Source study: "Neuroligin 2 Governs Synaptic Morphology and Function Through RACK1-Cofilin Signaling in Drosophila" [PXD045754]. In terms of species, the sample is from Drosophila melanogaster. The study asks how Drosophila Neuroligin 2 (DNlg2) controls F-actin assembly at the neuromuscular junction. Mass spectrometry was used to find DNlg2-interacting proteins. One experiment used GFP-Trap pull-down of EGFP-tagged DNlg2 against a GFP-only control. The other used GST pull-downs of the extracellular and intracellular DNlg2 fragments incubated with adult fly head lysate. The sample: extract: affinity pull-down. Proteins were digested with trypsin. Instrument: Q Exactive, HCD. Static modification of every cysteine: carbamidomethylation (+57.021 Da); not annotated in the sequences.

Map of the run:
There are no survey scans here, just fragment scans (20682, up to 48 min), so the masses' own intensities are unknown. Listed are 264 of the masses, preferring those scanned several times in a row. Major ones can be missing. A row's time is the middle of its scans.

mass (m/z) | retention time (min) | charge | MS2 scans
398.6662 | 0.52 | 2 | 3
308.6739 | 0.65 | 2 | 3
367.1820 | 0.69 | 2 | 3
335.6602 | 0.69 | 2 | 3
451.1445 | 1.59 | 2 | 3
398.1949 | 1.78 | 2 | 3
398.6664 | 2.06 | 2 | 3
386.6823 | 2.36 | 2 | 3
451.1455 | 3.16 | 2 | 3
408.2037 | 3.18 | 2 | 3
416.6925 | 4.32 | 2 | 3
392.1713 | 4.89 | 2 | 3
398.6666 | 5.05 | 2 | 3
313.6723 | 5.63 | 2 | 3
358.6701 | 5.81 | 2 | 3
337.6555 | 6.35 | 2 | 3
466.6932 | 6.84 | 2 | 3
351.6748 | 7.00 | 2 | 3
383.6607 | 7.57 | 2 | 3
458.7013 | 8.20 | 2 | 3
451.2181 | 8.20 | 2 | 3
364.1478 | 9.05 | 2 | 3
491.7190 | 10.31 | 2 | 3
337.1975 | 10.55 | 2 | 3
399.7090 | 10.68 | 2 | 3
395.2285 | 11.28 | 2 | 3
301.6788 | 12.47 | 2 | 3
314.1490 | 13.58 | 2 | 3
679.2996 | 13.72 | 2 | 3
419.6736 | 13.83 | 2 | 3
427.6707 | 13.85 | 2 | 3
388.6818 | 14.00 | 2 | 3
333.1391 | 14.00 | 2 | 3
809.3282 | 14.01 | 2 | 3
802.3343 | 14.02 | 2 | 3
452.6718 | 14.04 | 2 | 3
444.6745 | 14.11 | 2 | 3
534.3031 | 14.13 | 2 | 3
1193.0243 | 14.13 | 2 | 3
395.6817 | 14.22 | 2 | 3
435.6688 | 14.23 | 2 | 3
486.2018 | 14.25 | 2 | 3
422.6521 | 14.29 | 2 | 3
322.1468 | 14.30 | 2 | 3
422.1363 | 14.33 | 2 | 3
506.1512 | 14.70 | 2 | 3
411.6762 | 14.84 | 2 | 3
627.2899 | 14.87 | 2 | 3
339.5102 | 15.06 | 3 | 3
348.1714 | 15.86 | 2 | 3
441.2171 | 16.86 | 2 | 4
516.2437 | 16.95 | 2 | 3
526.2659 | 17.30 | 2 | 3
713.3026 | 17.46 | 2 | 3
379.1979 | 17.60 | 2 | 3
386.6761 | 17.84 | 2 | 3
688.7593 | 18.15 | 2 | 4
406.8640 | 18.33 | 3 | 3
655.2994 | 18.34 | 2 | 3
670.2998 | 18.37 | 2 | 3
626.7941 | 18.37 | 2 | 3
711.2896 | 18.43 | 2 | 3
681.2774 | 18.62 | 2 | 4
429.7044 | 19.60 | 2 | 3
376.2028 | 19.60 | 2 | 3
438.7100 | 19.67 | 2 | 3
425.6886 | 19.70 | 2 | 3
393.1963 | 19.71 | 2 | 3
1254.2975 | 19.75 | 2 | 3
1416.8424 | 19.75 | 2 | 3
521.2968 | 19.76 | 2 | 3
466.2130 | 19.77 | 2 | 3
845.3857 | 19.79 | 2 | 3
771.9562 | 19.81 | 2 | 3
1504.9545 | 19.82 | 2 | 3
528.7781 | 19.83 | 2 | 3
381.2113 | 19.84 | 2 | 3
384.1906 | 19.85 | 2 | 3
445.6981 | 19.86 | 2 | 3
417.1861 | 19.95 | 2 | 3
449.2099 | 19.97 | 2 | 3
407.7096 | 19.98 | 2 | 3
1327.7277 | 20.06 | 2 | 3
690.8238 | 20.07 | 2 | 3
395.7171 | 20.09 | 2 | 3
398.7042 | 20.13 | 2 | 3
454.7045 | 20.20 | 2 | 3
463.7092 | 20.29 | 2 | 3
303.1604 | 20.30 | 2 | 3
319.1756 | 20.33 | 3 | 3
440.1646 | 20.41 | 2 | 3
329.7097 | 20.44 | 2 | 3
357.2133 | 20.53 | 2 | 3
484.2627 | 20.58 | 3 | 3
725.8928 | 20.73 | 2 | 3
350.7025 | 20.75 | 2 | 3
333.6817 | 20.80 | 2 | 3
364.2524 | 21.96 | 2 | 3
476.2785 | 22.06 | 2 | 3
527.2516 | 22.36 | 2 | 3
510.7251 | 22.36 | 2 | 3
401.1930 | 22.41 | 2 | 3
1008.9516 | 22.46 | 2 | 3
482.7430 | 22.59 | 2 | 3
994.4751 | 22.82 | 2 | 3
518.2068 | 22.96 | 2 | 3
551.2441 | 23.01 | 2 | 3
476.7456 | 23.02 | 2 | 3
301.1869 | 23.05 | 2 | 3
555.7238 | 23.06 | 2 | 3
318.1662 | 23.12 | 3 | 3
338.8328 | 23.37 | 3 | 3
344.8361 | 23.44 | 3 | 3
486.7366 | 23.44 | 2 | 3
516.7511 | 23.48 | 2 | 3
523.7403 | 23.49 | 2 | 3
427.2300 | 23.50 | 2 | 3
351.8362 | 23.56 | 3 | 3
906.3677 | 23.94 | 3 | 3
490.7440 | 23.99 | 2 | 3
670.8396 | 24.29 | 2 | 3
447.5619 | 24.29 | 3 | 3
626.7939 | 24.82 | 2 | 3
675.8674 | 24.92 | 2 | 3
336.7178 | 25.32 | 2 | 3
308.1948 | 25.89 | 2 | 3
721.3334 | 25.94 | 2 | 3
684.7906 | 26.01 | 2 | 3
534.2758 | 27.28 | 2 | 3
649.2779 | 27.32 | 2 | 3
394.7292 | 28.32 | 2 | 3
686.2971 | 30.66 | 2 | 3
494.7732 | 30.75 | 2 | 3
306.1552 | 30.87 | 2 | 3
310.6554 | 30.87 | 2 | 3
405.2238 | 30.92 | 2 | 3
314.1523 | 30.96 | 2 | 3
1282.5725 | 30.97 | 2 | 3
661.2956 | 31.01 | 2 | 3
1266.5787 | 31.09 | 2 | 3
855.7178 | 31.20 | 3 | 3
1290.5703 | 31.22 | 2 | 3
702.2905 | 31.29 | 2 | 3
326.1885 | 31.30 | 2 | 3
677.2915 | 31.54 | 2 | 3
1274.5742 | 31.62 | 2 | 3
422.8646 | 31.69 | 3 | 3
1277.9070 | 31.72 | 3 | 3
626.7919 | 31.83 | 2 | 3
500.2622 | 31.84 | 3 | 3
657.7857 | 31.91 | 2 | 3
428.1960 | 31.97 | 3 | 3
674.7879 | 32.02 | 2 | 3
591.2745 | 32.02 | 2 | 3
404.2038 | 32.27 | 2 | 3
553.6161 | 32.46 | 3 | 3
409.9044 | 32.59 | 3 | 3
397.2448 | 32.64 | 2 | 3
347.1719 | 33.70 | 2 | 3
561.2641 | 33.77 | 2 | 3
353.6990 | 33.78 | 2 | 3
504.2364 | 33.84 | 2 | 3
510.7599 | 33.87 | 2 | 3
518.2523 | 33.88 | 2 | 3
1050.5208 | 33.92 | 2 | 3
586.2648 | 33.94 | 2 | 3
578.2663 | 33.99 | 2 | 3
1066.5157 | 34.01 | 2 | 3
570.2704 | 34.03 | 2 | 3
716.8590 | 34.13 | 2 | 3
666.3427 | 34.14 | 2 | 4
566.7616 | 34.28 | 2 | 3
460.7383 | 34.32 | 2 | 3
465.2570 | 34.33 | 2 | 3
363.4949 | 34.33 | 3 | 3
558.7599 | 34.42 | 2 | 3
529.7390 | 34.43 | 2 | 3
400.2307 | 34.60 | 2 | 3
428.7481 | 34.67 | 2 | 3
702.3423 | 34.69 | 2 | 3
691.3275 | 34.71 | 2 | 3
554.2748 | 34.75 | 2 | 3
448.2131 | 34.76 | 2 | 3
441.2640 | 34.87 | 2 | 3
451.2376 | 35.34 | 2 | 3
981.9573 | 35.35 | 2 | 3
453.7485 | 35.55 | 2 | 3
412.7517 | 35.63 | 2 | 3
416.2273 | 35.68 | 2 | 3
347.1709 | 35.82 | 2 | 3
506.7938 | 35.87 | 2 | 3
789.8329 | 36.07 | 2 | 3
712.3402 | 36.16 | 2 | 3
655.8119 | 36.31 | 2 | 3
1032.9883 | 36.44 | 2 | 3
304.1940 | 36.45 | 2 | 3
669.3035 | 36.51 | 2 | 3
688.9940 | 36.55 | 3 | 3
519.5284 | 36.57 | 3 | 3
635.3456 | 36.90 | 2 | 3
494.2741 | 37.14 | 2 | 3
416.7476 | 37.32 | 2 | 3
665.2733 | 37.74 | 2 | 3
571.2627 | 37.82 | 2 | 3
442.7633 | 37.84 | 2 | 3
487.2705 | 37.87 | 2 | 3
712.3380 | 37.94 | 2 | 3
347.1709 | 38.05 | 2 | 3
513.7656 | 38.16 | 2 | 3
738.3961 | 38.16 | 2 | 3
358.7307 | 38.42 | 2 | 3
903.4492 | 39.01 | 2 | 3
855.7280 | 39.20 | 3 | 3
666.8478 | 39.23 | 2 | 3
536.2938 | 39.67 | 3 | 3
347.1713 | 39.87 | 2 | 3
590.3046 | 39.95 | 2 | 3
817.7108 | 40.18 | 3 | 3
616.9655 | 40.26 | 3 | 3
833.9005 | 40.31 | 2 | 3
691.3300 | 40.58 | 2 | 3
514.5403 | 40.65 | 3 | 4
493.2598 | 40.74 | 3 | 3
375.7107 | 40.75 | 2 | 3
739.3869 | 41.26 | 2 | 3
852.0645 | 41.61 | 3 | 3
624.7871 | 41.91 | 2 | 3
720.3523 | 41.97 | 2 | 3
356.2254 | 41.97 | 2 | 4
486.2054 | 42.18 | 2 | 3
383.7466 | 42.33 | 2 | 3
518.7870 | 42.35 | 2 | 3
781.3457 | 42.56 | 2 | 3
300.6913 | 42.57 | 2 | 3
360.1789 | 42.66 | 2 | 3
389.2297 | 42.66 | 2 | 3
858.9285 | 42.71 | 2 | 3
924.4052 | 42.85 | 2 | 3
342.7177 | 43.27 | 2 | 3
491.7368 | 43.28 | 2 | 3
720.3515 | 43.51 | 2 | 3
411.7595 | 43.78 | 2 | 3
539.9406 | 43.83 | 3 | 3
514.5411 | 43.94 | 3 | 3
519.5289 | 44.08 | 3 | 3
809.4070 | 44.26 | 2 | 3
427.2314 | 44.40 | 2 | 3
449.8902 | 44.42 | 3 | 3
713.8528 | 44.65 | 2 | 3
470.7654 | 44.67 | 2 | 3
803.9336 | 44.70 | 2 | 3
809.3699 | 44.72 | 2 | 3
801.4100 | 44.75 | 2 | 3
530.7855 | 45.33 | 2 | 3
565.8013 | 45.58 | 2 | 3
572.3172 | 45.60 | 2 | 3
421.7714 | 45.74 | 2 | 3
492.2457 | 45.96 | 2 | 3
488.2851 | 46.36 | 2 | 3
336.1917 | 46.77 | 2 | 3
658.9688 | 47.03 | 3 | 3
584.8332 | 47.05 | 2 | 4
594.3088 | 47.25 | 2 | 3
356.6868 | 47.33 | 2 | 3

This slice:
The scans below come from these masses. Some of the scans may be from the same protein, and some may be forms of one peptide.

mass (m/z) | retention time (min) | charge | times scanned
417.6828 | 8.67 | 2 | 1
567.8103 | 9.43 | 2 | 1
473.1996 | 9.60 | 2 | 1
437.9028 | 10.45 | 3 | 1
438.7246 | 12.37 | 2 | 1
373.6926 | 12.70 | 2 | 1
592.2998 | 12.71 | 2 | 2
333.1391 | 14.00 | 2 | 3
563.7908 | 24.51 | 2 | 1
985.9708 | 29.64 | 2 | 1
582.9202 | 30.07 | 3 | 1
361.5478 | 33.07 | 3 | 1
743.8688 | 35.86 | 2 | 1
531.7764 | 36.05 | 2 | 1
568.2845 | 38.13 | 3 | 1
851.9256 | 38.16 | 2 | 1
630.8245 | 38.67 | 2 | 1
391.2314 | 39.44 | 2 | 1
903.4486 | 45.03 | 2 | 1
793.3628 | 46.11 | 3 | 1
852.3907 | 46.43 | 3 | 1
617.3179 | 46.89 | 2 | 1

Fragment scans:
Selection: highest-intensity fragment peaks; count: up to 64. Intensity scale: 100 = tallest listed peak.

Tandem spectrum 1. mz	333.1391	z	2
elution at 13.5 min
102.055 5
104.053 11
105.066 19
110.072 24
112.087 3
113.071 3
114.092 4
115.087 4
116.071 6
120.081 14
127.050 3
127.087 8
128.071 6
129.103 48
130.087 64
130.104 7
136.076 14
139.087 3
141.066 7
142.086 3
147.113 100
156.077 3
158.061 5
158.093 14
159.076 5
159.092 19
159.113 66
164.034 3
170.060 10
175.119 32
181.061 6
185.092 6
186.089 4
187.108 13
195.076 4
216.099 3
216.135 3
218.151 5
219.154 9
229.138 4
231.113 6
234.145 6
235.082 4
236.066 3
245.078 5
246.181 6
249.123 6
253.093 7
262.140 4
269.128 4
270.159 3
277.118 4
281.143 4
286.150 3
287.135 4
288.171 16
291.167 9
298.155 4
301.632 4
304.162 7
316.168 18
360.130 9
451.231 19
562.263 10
Candidate peptides: unassigned

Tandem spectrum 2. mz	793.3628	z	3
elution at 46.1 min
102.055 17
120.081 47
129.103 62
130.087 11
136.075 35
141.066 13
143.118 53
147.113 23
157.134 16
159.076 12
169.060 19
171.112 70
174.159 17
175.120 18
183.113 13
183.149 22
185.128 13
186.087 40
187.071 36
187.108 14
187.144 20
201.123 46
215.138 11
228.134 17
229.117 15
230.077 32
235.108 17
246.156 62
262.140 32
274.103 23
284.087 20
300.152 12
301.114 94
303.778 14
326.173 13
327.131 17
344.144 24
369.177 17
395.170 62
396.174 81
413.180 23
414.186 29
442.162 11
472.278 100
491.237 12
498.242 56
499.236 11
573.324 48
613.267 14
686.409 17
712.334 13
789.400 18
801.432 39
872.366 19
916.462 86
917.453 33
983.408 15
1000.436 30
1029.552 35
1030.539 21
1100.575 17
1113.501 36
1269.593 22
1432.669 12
Candidate peptides:
1) ANDISTGATDYGVIQCVDHDAR [high, 99%]
Source protein: Uncharacterized protein, isoform A (Dmel\CG10254, Q9XZ32)
Explained peaks:
ion	m/z
imm. Y	136.075
b2-17	169.060
y1	175.120
b2	186.087
y2	246.156
b3-17	284.087
b3	301.114
y4	498.242
y5	613.267
y6	712.334
y7	872.366
y8-17	983.408
y8	1000.436
y9	1113.501
y11	1269.593
y12	1432.669

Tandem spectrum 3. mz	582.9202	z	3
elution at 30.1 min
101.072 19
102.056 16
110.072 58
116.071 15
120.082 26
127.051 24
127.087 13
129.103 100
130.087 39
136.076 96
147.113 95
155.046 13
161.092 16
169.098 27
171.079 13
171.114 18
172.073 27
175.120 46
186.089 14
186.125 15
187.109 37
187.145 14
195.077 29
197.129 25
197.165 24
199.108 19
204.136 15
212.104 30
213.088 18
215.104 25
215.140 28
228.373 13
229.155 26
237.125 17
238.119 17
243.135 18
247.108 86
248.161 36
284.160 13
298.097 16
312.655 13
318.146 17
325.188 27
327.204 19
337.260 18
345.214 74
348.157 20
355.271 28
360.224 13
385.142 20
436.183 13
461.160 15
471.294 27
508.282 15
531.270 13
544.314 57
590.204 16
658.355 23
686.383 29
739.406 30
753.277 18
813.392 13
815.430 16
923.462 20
Candidate peptides:
1) VDGNTYECHYYPTK [medium, 75%]
Source protein: Filamin-A (cher, Q9VEN1), if the peptide is right
Explained peaks:
ion	m/z
imm. E	102.056
imm. H	110.072
y2-17^2	116.071
y1-18	129.103
y1-17	130.087
imm. Y	136.076
y1	147.113
a2	187.109
b2	215.104
y2	248.161
y3-18	327.204
y3	345.214
internal-GNTY	436.183
internal-CHY	461.160
y4	508.282
internal-YECH	590.204

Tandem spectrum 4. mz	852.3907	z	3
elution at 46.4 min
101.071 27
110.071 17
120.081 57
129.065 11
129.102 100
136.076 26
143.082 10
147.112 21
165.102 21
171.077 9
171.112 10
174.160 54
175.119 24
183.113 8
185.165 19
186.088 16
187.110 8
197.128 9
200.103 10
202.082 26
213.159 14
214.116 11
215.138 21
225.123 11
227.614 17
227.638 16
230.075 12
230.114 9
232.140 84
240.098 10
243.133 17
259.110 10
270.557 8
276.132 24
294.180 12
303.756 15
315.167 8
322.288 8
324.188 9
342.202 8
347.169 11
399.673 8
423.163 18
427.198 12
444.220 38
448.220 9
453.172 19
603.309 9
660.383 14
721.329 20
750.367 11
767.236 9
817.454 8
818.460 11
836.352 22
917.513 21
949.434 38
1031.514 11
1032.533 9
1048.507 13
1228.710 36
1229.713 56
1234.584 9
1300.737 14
Candidate peptides:
1) VSNFTGEDVNSTAGQVIDNYPN[+0.9840]GR [fairly high, 90%]
Source protein: Uncharacterized protein, isoform A (Dmel\CG10254, Q9XZ32)
Explained peaks:
ion	m/z
imm. Q	101.071
imm. F	120.081
imm. Y	136.076
y1	175.119
b2	187.110
internal-TAG	230.114
y2	232.140
y3	347.169
y4-17	427.198
y4	444.220
b4	448.220
y6	721.329
y7	836.352
b9	949.434
y9	1048.507

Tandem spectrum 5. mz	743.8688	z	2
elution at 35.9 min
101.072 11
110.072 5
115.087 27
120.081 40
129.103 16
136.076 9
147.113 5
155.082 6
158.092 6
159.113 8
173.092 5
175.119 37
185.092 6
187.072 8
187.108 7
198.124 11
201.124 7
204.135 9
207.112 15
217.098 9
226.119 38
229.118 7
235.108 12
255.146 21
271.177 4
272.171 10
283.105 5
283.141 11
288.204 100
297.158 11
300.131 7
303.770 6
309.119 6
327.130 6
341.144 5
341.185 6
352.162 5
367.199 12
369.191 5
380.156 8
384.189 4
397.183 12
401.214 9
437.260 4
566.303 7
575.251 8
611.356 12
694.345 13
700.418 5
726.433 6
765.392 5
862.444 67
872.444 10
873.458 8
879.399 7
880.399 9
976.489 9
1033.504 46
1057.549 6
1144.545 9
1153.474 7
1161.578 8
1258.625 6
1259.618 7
Candidate peptides:
1) IDPQGNPAQYDIR [high, 99%]
Source protein: mitogen-activated protein kinase kinase (lic, O62602)
Explained peaks:
ion	m/z
imm. Q	101.072
imm. Y	136.076
y1-17	158.092
y1	175.119
internal-PQ-28	198.124
a2	201.124
internal-PQ	226.119
b2	229.118
y2-17	271.177
internal-PQG	283.141
y2	288.204
internal-PAQ	297.158
internal-QGN	300.131
internal-DPQ	341.144
internal-PQGN	397.183
y4	566.303
internal-PAQYD	575.251
y5	694.345
y6	765.392
y7	862.444
y8	976.489
y9	1033.504
y10-17	1144.545
y10	1161.578
y11	1258.625
y11 M+1	1259.618

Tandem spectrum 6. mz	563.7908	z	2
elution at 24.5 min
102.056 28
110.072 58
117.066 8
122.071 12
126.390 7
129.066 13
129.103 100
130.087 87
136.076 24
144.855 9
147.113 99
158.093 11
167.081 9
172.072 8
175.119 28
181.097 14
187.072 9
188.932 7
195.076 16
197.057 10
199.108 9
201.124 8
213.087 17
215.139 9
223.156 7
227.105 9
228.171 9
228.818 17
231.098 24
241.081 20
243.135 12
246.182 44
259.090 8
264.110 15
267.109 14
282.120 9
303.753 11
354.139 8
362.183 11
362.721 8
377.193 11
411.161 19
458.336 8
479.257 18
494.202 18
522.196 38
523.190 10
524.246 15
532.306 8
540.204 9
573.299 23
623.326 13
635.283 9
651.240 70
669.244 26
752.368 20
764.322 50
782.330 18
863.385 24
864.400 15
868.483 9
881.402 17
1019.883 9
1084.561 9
Candidate peptides:
1) EEGSHELVVK [high, 99%]
Source protein: Filamin-A (cher, Q9VEN1)
Explained peaks:
ion	m/z
a1	102.056
imm. H	110.072
y1-18	129.103
y1-17	130.087
y1	147.113
internal-EG	187.072
internal-EL-28	215.139
y2-18	228.171
a2	231.098
b2-18	241.081
internal-EL	243.135
y2	246.182
b2	259.090
internal-GSH-18	264.110
internal-HE	267.109
internal-GSH	282.120
internal-SHE	354.139
y6^2	362.721
internal-EGSH	411.161
y4	458.336
internal-HELV	479.257
b5-18	522.196
b5	540.204
b6-18	651.240
b6	669.244
b7-18	764.322
b7	782.330
b8-18	863.385
y8	868.483
b8	881.402

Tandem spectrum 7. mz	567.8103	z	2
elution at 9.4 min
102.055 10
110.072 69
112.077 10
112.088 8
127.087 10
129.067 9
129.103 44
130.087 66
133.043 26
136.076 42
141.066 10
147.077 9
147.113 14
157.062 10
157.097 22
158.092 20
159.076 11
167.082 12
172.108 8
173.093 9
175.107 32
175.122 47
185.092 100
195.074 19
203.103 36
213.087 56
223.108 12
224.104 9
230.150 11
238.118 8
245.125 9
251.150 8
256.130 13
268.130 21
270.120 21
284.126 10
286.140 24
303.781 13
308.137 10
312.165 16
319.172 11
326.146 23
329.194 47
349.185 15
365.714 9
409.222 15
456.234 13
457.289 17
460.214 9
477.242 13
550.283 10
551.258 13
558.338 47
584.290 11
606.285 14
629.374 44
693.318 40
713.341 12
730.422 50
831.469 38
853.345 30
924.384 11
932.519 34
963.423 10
Candidate peptides:
1) TTTTTATKPGR [high, 99%]
Source protein: HL04814p (slf, Q8SZK9)
Explained peaks:
ion	m/z
imm. R-17	112.088
y1-17	158.092
a2	175.107
b2-18	185.092
b2	203.103
b3-18	286.140
y3-17	312.165
y3	329.194
y7^2	365.714
y4	457.289
y5	558.338
y6	629.374
y7	730.422
y8	831.469
y9	932.519

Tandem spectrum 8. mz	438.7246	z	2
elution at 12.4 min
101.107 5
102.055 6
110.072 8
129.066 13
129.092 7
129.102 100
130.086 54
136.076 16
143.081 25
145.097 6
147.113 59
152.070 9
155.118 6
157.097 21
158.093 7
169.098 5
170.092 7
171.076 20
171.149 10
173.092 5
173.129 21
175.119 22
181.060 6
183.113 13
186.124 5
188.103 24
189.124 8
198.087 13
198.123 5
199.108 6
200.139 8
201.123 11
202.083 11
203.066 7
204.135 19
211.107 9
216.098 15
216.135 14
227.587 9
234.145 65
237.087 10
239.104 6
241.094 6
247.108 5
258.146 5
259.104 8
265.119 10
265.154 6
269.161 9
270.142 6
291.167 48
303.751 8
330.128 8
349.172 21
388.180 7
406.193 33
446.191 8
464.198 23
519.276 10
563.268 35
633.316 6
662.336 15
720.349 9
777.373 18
Candidate peptides:
1) VGSNIDSGK [high, 99%]
Source protein: Filamin-A (cher, Q9VEN1)
Explained peaks:
ion	m/z
imm. K	101.107
a2	129.102
y1-17	130.086
y1	147.113
b2	157.097
y2-18	186.124
y2	204.135
a3	216.135
internal-GSN-18	241.094
internal-GSN	259.104
y3	291.167
y4-18	388.180
y4	406.193
y5	519.276
y6	633.316
y7	720.349
y8	777.373
Apparently also in the isolation window: NTVVDDSK (2+, m/z 439.22): b2 216.098, y2 234.145, y3 349.172, y4 464.198, y5 563.268, y6 662.336

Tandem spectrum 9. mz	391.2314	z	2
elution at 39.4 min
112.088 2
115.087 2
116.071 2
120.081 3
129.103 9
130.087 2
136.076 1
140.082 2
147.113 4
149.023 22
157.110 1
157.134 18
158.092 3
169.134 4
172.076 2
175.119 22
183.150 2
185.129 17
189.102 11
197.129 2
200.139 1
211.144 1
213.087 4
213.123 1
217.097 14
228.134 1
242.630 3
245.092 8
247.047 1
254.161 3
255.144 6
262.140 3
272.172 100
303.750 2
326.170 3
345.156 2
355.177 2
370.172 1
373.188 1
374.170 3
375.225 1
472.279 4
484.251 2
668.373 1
Candidate peptides:
1) LALPDPR [high, 98%]
Source protein: RE43931p (Dmel\CG6055, Q9VM07)
Explained peaks:
ion	m/z
imm. R-17	112.088
y1-18	157.110
a2	157.134
y1-17	158.092
y1	175.119
internal-LP-28	183.150
b2	185.129
internal-LP	211.144
internal-PD	213.087
y4^2	242.630
y2-18	254.161
y2-17	255.144
y2	272.172
internal-LPD	326.170
y3-17	370.172
y4	484.251
y6	668.373

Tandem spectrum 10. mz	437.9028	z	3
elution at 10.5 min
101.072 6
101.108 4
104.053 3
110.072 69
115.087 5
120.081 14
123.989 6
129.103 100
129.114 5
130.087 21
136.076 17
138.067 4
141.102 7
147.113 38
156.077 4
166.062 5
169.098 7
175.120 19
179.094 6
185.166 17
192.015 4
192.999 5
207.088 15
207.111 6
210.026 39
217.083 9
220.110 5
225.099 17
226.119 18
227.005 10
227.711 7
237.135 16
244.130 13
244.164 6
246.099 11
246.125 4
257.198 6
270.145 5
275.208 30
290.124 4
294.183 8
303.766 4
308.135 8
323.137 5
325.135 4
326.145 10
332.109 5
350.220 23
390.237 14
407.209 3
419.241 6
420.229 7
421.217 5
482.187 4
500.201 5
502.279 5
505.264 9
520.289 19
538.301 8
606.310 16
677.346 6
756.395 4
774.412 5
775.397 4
Candidate peptides:
1) IVHSTPATDDKK [high, 99%]
Source protein: Transcription factor BTF3 (bic, Q9U9Q7)
Explained peaks:
ion	m/z
imm. K	101.108
imm. H	110.072
y1-18	129.103
y1-17	130.087
y1	147.113
a2	185.166
y4-18^2	244.130
y2-18	257.198
internal-TPA	270.145
y2	275.208
internal-HST-18	308.135
internal-HST	326.145
internal-TDD	332.109
b3	350.220
y3	390.237
b4-18	419.241
internal-PATDD	500.201
y4	505.264
b5-18	520.289
b5	538.301
y5	606.310
y6	677.346
y7-18	756.395

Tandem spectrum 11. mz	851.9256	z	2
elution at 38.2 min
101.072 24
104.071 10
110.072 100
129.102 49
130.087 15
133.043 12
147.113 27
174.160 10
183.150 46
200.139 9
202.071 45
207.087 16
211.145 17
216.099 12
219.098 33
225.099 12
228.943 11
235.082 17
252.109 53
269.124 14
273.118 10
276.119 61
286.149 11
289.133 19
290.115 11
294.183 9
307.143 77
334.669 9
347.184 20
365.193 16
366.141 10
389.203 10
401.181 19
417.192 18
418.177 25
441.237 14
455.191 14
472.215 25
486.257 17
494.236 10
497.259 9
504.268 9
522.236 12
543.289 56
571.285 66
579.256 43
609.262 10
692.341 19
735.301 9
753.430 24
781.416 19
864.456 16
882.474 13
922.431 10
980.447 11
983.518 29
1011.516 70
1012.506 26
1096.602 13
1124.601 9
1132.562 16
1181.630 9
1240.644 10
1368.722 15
Candidate peptides:
1) ERDAVPITEIGSQCK [high, 99%]
Source protein: Filamin-A (cher, Q9VEN1)
Explained peaks:
ion	m/z
imm. Q	101.072
y1-18	129.102
y1-17	130.087
imm. C(cam)	133.043
y1	147.113
b2-17	269.124
internal-GSQ	273.118
b2	286.149
y2-18	289.133
y2-17	290.115
y2	307.143
b3	401.181
y3-18	417.192
y3-17	418.177
internal-PITE	441.237
b4-17	455.191
b4	472.215
b9-18^2	497.259
y4	522.236
a5	543.289
b5	571.285
y5	579.256
y6	692.341
a7	753.430
b7	781.416
b8-18	864.456
b8	882.474
y8	922.431
a9	983.518
b9	1011.516
a10	1096.602
b10	1124.601
y10	1132.562
b11	1181.630

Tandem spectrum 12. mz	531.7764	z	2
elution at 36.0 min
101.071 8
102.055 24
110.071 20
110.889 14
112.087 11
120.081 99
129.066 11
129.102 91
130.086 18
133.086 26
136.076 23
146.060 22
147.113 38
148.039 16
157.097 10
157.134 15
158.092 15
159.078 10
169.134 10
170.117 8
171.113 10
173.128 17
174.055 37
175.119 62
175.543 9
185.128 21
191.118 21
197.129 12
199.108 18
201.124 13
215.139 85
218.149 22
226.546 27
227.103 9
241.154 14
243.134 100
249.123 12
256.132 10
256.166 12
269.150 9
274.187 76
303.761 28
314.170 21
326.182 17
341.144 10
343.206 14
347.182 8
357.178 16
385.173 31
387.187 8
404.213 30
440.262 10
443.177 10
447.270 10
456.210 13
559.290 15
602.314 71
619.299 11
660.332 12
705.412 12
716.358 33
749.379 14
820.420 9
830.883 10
Candidate peptides:
1) LEAFPTGEAK [high, 99%]
Source protein: Filamin-A (cher, Q9VEN1)
Explained peaks:
ion	m/z
imm. E	102.055
imm. F	120.081
y1-18	129.102
y1-17	130.086
y1	147.113
y2-17	201.124
a2	215.139
y2	218.149
b2	243.134
b3	314.170
internal-PTGE	385.173
y4-17	387.187
y4	404.213
internal-PTGEA	456.210
y6	602.314
b7	716.358
y7	749.379
y8	820.420

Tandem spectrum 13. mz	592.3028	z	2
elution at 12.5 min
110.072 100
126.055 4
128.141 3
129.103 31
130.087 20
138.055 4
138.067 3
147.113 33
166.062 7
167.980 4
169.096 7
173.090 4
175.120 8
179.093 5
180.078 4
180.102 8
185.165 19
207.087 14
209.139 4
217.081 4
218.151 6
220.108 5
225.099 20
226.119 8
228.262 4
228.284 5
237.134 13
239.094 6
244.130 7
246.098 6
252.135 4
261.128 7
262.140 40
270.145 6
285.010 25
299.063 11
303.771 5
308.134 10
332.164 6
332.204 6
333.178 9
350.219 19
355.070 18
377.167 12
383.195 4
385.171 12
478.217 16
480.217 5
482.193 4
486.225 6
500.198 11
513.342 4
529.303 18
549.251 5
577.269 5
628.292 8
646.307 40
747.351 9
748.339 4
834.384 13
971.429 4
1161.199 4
Compared with scan 10, the neutral mass is about 128.10 Da lighter. The peaks in common include scan 10's b3 and y1. Shifted by that mass: that scan's y3 to 262.140 (y2 here), y4 to 377.167 (y3 here), y5 to 478.217 (y4 here), y6 to 549.251 (y5 here).
Candidate peptides:
1) IVHSTPATDDK [high, 99%]
Source protein: Transcription factor BTF3 (bic, Q9U9Q7)
Explained peaks:
ion	m/z
imm. H	110.072
y1-18	129.103
y1-17	130.087
y1	147.113
internal-PA	169.096
internal-AT	173.090
a2	185.165
internal-HS-18	207.087
internal-VH-28	209.139
internal-TD	217.081
internal-HS	225.099
internal-VH	237.134
y2-18	244.130
internal-TPA-18	252.135
y2	262.140
internal-TPA	270.145
b3	350.219
y3	377.167
internal-PATD	385.171
y4	478.217
y9^2	486.225
internal-PATDD	500.198
y5	549.251
y6-18	628.292
y6	646.307
y7	747.351
y8	834.384

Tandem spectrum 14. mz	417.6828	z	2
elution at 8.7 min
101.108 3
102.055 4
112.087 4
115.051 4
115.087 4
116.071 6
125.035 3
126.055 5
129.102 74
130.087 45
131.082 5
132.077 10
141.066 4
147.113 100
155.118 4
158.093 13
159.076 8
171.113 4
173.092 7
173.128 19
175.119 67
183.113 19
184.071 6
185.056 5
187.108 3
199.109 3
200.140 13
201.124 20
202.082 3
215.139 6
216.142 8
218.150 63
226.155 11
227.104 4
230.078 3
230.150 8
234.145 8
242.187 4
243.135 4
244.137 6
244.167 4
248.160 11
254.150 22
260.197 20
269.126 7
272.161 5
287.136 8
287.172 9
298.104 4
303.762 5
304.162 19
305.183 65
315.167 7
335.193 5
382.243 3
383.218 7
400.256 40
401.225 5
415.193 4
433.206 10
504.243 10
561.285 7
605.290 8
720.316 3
Candidate peptides:
1) NDTAEER [high, 99%]
Source protein: Cytochrome b-c1 complex subunit Rieske, mitochondrial (RFeSP, Q9VQ29)
Explained peaks:
ion	m/z
imm. E	102.055
imm. R-17	112.087
y1-17	158.093
y1	175.119
a2	202.082
b2	230.078
y2-17	287.136
y2	304.162
y3-18	415.193
y3	433.206
y4	504.243
y5	605.290
y6	720.316

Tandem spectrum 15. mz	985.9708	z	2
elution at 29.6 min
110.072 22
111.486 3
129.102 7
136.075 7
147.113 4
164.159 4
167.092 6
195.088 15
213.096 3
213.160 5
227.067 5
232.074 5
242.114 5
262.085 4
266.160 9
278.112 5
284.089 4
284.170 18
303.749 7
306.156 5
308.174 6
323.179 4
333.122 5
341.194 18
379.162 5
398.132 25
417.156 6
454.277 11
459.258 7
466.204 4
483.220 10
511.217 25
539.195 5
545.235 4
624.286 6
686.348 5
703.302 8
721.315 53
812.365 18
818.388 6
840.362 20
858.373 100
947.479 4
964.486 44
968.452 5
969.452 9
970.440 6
Candidate peptides: unassigned

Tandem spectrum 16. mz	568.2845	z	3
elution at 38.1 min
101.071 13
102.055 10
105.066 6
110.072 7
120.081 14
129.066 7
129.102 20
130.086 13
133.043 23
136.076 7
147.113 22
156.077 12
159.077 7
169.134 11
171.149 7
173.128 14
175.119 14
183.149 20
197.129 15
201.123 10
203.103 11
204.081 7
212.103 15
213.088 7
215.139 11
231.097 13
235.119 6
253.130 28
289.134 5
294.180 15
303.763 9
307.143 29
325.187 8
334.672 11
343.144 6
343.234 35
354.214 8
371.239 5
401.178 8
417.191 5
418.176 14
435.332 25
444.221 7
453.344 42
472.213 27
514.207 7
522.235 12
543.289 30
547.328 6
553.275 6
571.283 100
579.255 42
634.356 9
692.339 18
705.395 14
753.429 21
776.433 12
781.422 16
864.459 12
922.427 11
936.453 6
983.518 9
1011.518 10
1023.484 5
The same neutral mass as scan 11, at another charge and at about the same time. The peaks in common include scan 11's b7, b9, y1, y2, y4, y5, y6 and y8.
Candidate peptides:
1) ERDAVPITEIGSQCK [high, 99%]
Source protein: Filamin-A (cher, Q9VEN1)
Explained peaks:
ion	m/z
imm. Q	101.071
a1	102.055
y1-18	129.102
y1-17	130.086
imm. C(cam)	133.043
y1	147.113
y2-18	289.134
y2	307.143
b6^2	334.672
b3	401.178
y3-18	417.191
y3-17	418.176
a4	444.221
b4	472.213
y4	522.235
a5	543.289
b5-18	553.275
b5	571.283
y5	579.255
y6	692.339
a7	753.429
b7	781.422
b8-18	864.459
y8	922.427
a9	983.518
b9	1011.518

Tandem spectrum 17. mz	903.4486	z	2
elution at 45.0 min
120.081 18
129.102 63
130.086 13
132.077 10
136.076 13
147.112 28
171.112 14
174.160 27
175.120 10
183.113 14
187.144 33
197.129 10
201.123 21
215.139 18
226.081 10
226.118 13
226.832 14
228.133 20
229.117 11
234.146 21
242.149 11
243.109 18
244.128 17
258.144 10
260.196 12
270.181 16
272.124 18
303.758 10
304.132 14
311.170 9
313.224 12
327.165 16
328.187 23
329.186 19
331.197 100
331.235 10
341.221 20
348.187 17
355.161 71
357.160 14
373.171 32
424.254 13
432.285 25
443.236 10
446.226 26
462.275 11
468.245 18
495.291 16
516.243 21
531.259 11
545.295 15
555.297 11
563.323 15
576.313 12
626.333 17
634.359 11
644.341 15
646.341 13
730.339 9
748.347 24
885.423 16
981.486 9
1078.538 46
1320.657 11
Candidate peptides:
1) N[+0.9840]GVTINQPTSFTVDPSK [high, 98%]
Source protein: Filamin-A (cher, Q9VEN1)
Explained peaks:
ion	m/z
imm. F	120.081
y1-18	129.102
y1-17	130.086
y1	147.112
y2	234.146
a3	244.128
internal-GVT	258.144
b3	272.124
internal-QPT	327.165
y3	331.197
b4-18	355.161
b4	373.171
y4	446.226
b5-18	468.245
y10-17^2	531.259
y5	545.295
y6	646.341
y9	981.486
y10	1078.538
y12	1320.657

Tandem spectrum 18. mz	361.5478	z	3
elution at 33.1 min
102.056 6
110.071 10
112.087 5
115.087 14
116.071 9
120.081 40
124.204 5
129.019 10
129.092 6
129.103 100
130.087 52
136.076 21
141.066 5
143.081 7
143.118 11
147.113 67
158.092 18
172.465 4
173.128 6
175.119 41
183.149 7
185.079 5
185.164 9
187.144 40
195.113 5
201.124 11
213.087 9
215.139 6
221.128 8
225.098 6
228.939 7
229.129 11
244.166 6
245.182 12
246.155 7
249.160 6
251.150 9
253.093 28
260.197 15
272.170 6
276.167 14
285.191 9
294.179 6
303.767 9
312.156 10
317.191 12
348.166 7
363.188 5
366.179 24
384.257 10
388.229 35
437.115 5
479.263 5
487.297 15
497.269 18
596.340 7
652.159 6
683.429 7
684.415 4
Candidate peptides:
1) KGVPDVVAAAR [high, 99%]
Source protein: Guanine nucleotide-binding protein-like 3 homolog (Ns1, Q8MT06)
Explained peaks:
ion	m/z
imm. R-17	112.087
y1-17	158.092
y1	175.119
y2-17	229.129
y2	246.155
b3	285.191
internal-VPD	312.156
y3	317.191
y4	388.229
b5-18	479.263
y5	487.297
b5	497.269
b6	596.340

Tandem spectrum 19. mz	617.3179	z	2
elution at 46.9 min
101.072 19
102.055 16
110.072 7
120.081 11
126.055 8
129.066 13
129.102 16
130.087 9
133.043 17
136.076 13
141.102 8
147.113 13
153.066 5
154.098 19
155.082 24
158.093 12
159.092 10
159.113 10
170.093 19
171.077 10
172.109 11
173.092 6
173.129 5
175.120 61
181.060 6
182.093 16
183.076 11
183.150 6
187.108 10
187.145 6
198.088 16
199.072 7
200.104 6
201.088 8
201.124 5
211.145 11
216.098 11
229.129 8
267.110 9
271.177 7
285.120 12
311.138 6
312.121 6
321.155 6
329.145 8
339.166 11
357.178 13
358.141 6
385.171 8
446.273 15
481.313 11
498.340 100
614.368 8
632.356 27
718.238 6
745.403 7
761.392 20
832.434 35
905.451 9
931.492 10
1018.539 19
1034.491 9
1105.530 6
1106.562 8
Candidate peptides:
1) QSSVAEWSLAR [high, 99%]
Source protein: Probable NADH dehydrogenase [ubiquinone] iron-sulfur protein 7, mitochondrial (ND-20, Q9VXK7)
Explained peaks:
ion	m/z
a1	101.072
imm. E	102.055
y1-17	158.093
imm. W	159.092
y1	175.120
b2-18	198.088
b2-17	199.072
b2	216.098
y2-17	229.129
b3-18	285.120
b4-17	385.171
y4	446.273
y5	632.356
y6	761.392
y7	832.434
y8	931.492
y9	1018.539

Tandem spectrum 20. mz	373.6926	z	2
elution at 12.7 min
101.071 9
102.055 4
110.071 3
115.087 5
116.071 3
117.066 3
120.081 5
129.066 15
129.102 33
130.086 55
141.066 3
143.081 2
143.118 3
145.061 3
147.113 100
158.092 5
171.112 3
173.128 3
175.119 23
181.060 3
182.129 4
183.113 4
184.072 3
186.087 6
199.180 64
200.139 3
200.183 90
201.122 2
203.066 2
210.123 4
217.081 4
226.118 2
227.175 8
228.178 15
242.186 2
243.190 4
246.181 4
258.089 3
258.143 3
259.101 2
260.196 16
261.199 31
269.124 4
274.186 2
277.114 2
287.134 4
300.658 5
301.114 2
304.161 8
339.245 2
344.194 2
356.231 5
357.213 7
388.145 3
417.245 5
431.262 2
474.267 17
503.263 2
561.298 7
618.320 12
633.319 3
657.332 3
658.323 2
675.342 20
Candidate peptides:
1) AGGSGLER [high, 99%]
Source protein: Filamin-A (cher, Q9VEN1)
Explained peaks:
ion	m/z
a2	101.071
imm. E	102.055
b2	129.066
a3	158.092
y1	175.119
b3	186.087
internal-SGL	258.143
internal-GGSG	259.101
y2-17	287.134
y6-18^2	300.658
y2	304.161
y3	417.245
y4	474.267
y5	561.298
y6	618.320
y7-18	657.332
y7	675.342

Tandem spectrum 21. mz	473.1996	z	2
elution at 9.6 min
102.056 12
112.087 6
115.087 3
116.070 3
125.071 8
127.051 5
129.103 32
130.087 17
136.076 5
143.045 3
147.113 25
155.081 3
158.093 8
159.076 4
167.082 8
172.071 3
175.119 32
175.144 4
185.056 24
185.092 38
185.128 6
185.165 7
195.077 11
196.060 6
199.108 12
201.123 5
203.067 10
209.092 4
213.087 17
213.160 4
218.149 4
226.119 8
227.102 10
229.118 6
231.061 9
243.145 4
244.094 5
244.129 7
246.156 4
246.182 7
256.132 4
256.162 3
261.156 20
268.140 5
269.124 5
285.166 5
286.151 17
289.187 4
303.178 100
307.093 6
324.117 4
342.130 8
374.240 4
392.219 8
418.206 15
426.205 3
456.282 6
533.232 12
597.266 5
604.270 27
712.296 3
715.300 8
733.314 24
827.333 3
Candidate peptides:
1) DPEADDQR [high, 99%]
Source protein: Cytochrome b-c1 complex subunit Rieske, mitochondrial (RFeSP, Q9VQ29)
Explained peaks:
ion	m/z
imm. E	102.056
imm. R-17	112.087
y1-17	158.093
y1	175.119
a2	185.092
b2-18	195.077
internal-PE-28	199.108
internal-DD-28	203.067
internal-PE-18	209.092
b2	213.087
internal-PE	227.102
internal-DD	231.061
internal-DQ	244.094
y2-18	285.166
y2-17	286.151
y2	303.178
b3-18	324.117
b3	342.130
y3	418.206
y4	533.232
y5	604.270
y6-18	715.300
y6	733.314

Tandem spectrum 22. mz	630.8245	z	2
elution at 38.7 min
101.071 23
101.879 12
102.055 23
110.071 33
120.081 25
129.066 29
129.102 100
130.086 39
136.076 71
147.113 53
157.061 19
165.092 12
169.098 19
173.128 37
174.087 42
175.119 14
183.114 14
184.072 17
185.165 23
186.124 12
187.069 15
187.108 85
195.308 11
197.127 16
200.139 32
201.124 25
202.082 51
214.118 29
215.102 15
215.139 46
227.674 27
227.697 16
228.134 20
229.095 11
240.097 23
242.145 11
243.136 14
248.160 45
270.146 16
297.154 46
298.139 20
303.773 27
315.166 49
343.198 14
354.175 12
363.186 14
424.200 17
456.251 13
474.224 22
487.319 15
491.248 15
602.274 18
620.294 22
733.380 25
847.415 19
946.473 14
Candidate peptides:
1) NSLVNIEQDTK [high, 99%]
Source protein: Ubiquitin conjugation factor E4 B (Ube4B, Q9VK44)
Explained peaks:
ion	m/z
imm. Q	101.071
imm. E	102.055
y1-18	129.102
y1-17	130.086
y1	147.113
a2	174.087
b2-18	184.072
b2	202.082
y2	248.160
b3-18	297.154
b3-17	298.139
b3	315.166
y3	363.186
y4-17	474.224
y4	491.248
y5-18	602.274
y5	620.294
y6	733.380
y7	847.415
y8	946.473

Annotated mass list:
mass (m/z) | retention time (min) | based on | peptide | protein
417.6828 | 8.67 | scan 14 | NDTAEER | RFeSP
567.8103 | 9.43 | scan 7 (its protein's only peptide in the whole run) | TTTTTATKPGR | slf (rests on one peptide)
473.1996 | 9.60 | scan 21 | DPEADDQR | RFeSP
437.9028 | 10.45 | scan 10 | IVHSTPATDDKK | bic
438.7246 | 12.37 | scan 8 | VGSNIDSGK | cher
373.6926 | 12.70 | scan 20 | AGGSGLER | cher
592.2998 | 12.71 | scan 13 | IVHSTPATDDK | bic
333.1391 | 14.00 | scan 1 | unassigned | -
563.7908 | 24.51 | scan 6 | EEGSHELVVK | cher
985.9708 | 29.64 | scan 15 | unassigned | -
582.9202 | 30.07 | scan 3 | VDGNTYECHYYPTK (uncertain) | cher, if the peptide is right
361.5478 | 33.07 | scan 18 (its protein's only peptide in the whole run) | KGVPDVVAAAR | Ns1 (rests on one peptide)
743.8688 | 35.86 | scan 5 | IDPQGNPAQYDIR | lic
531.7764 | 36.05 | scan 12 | LEAFPTGEAK | cher
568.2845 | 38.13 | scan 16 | ERDAVPITEIGSQCK | cher
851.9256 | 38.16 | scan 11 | ERDAVPITEIGSQCK | cher
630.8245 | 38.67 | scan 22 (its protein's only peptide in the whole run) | NSLVNIEQDTK | Ube4B (rests on one peptide)
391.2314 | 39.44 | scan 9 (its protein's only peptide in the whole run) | LALPDPR | RE43931p (Q9VM07) (rests on one peptide)
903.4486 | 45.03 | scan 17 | N[+0.9840]GVTINQPTSFTVDPSK | cher
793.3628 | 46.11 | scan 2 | ANDISTGATDYGVIQCVDHDAR | Uncharacterized protein, isoform A (Q9XZ32)
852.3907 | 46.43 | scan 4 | VSNFTGEDVNSTAGQVIDNYPN[+0.9840]GR | Uncharacterized protein, isoform A (Q9XZ32)
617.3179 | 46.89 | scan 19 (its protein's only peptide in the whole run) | QSSVAEWSLAR | ND-20 (rests on one peptide)

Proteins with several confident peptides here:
- Scans 2 and 4: 2 peptides of Uncharacterized protein, isoform A (Dmel\CG10254, Q9XZ32). These scans cover residues 594-615 and 663-686 of its 1398 residues.
- Scans 6, 8, 11, 12, 16, 17 and 20: 6 peptides of Filamin-A (cher, Q9VEN1). These scans cover residues 656-672, 863-871, 1215-1224, 1399-1408, 1713-1727 and 1809-1816 of its 2210 residues. Scan 3 may belong here too.
- Scans 10 and 13: 2 peptides of Transcription factor BTF3 (bic, Q9U9Q7). These scans cover residues 27-38 of its 169 residues.
- Scans 14 and 21: 2 peptides of Cytochrome b-c1 complex subunit Rieske, mitochondrial (RFeSP, Q9VQ29). These scans cover residues 60-66 and 153-160 of its 230 residues.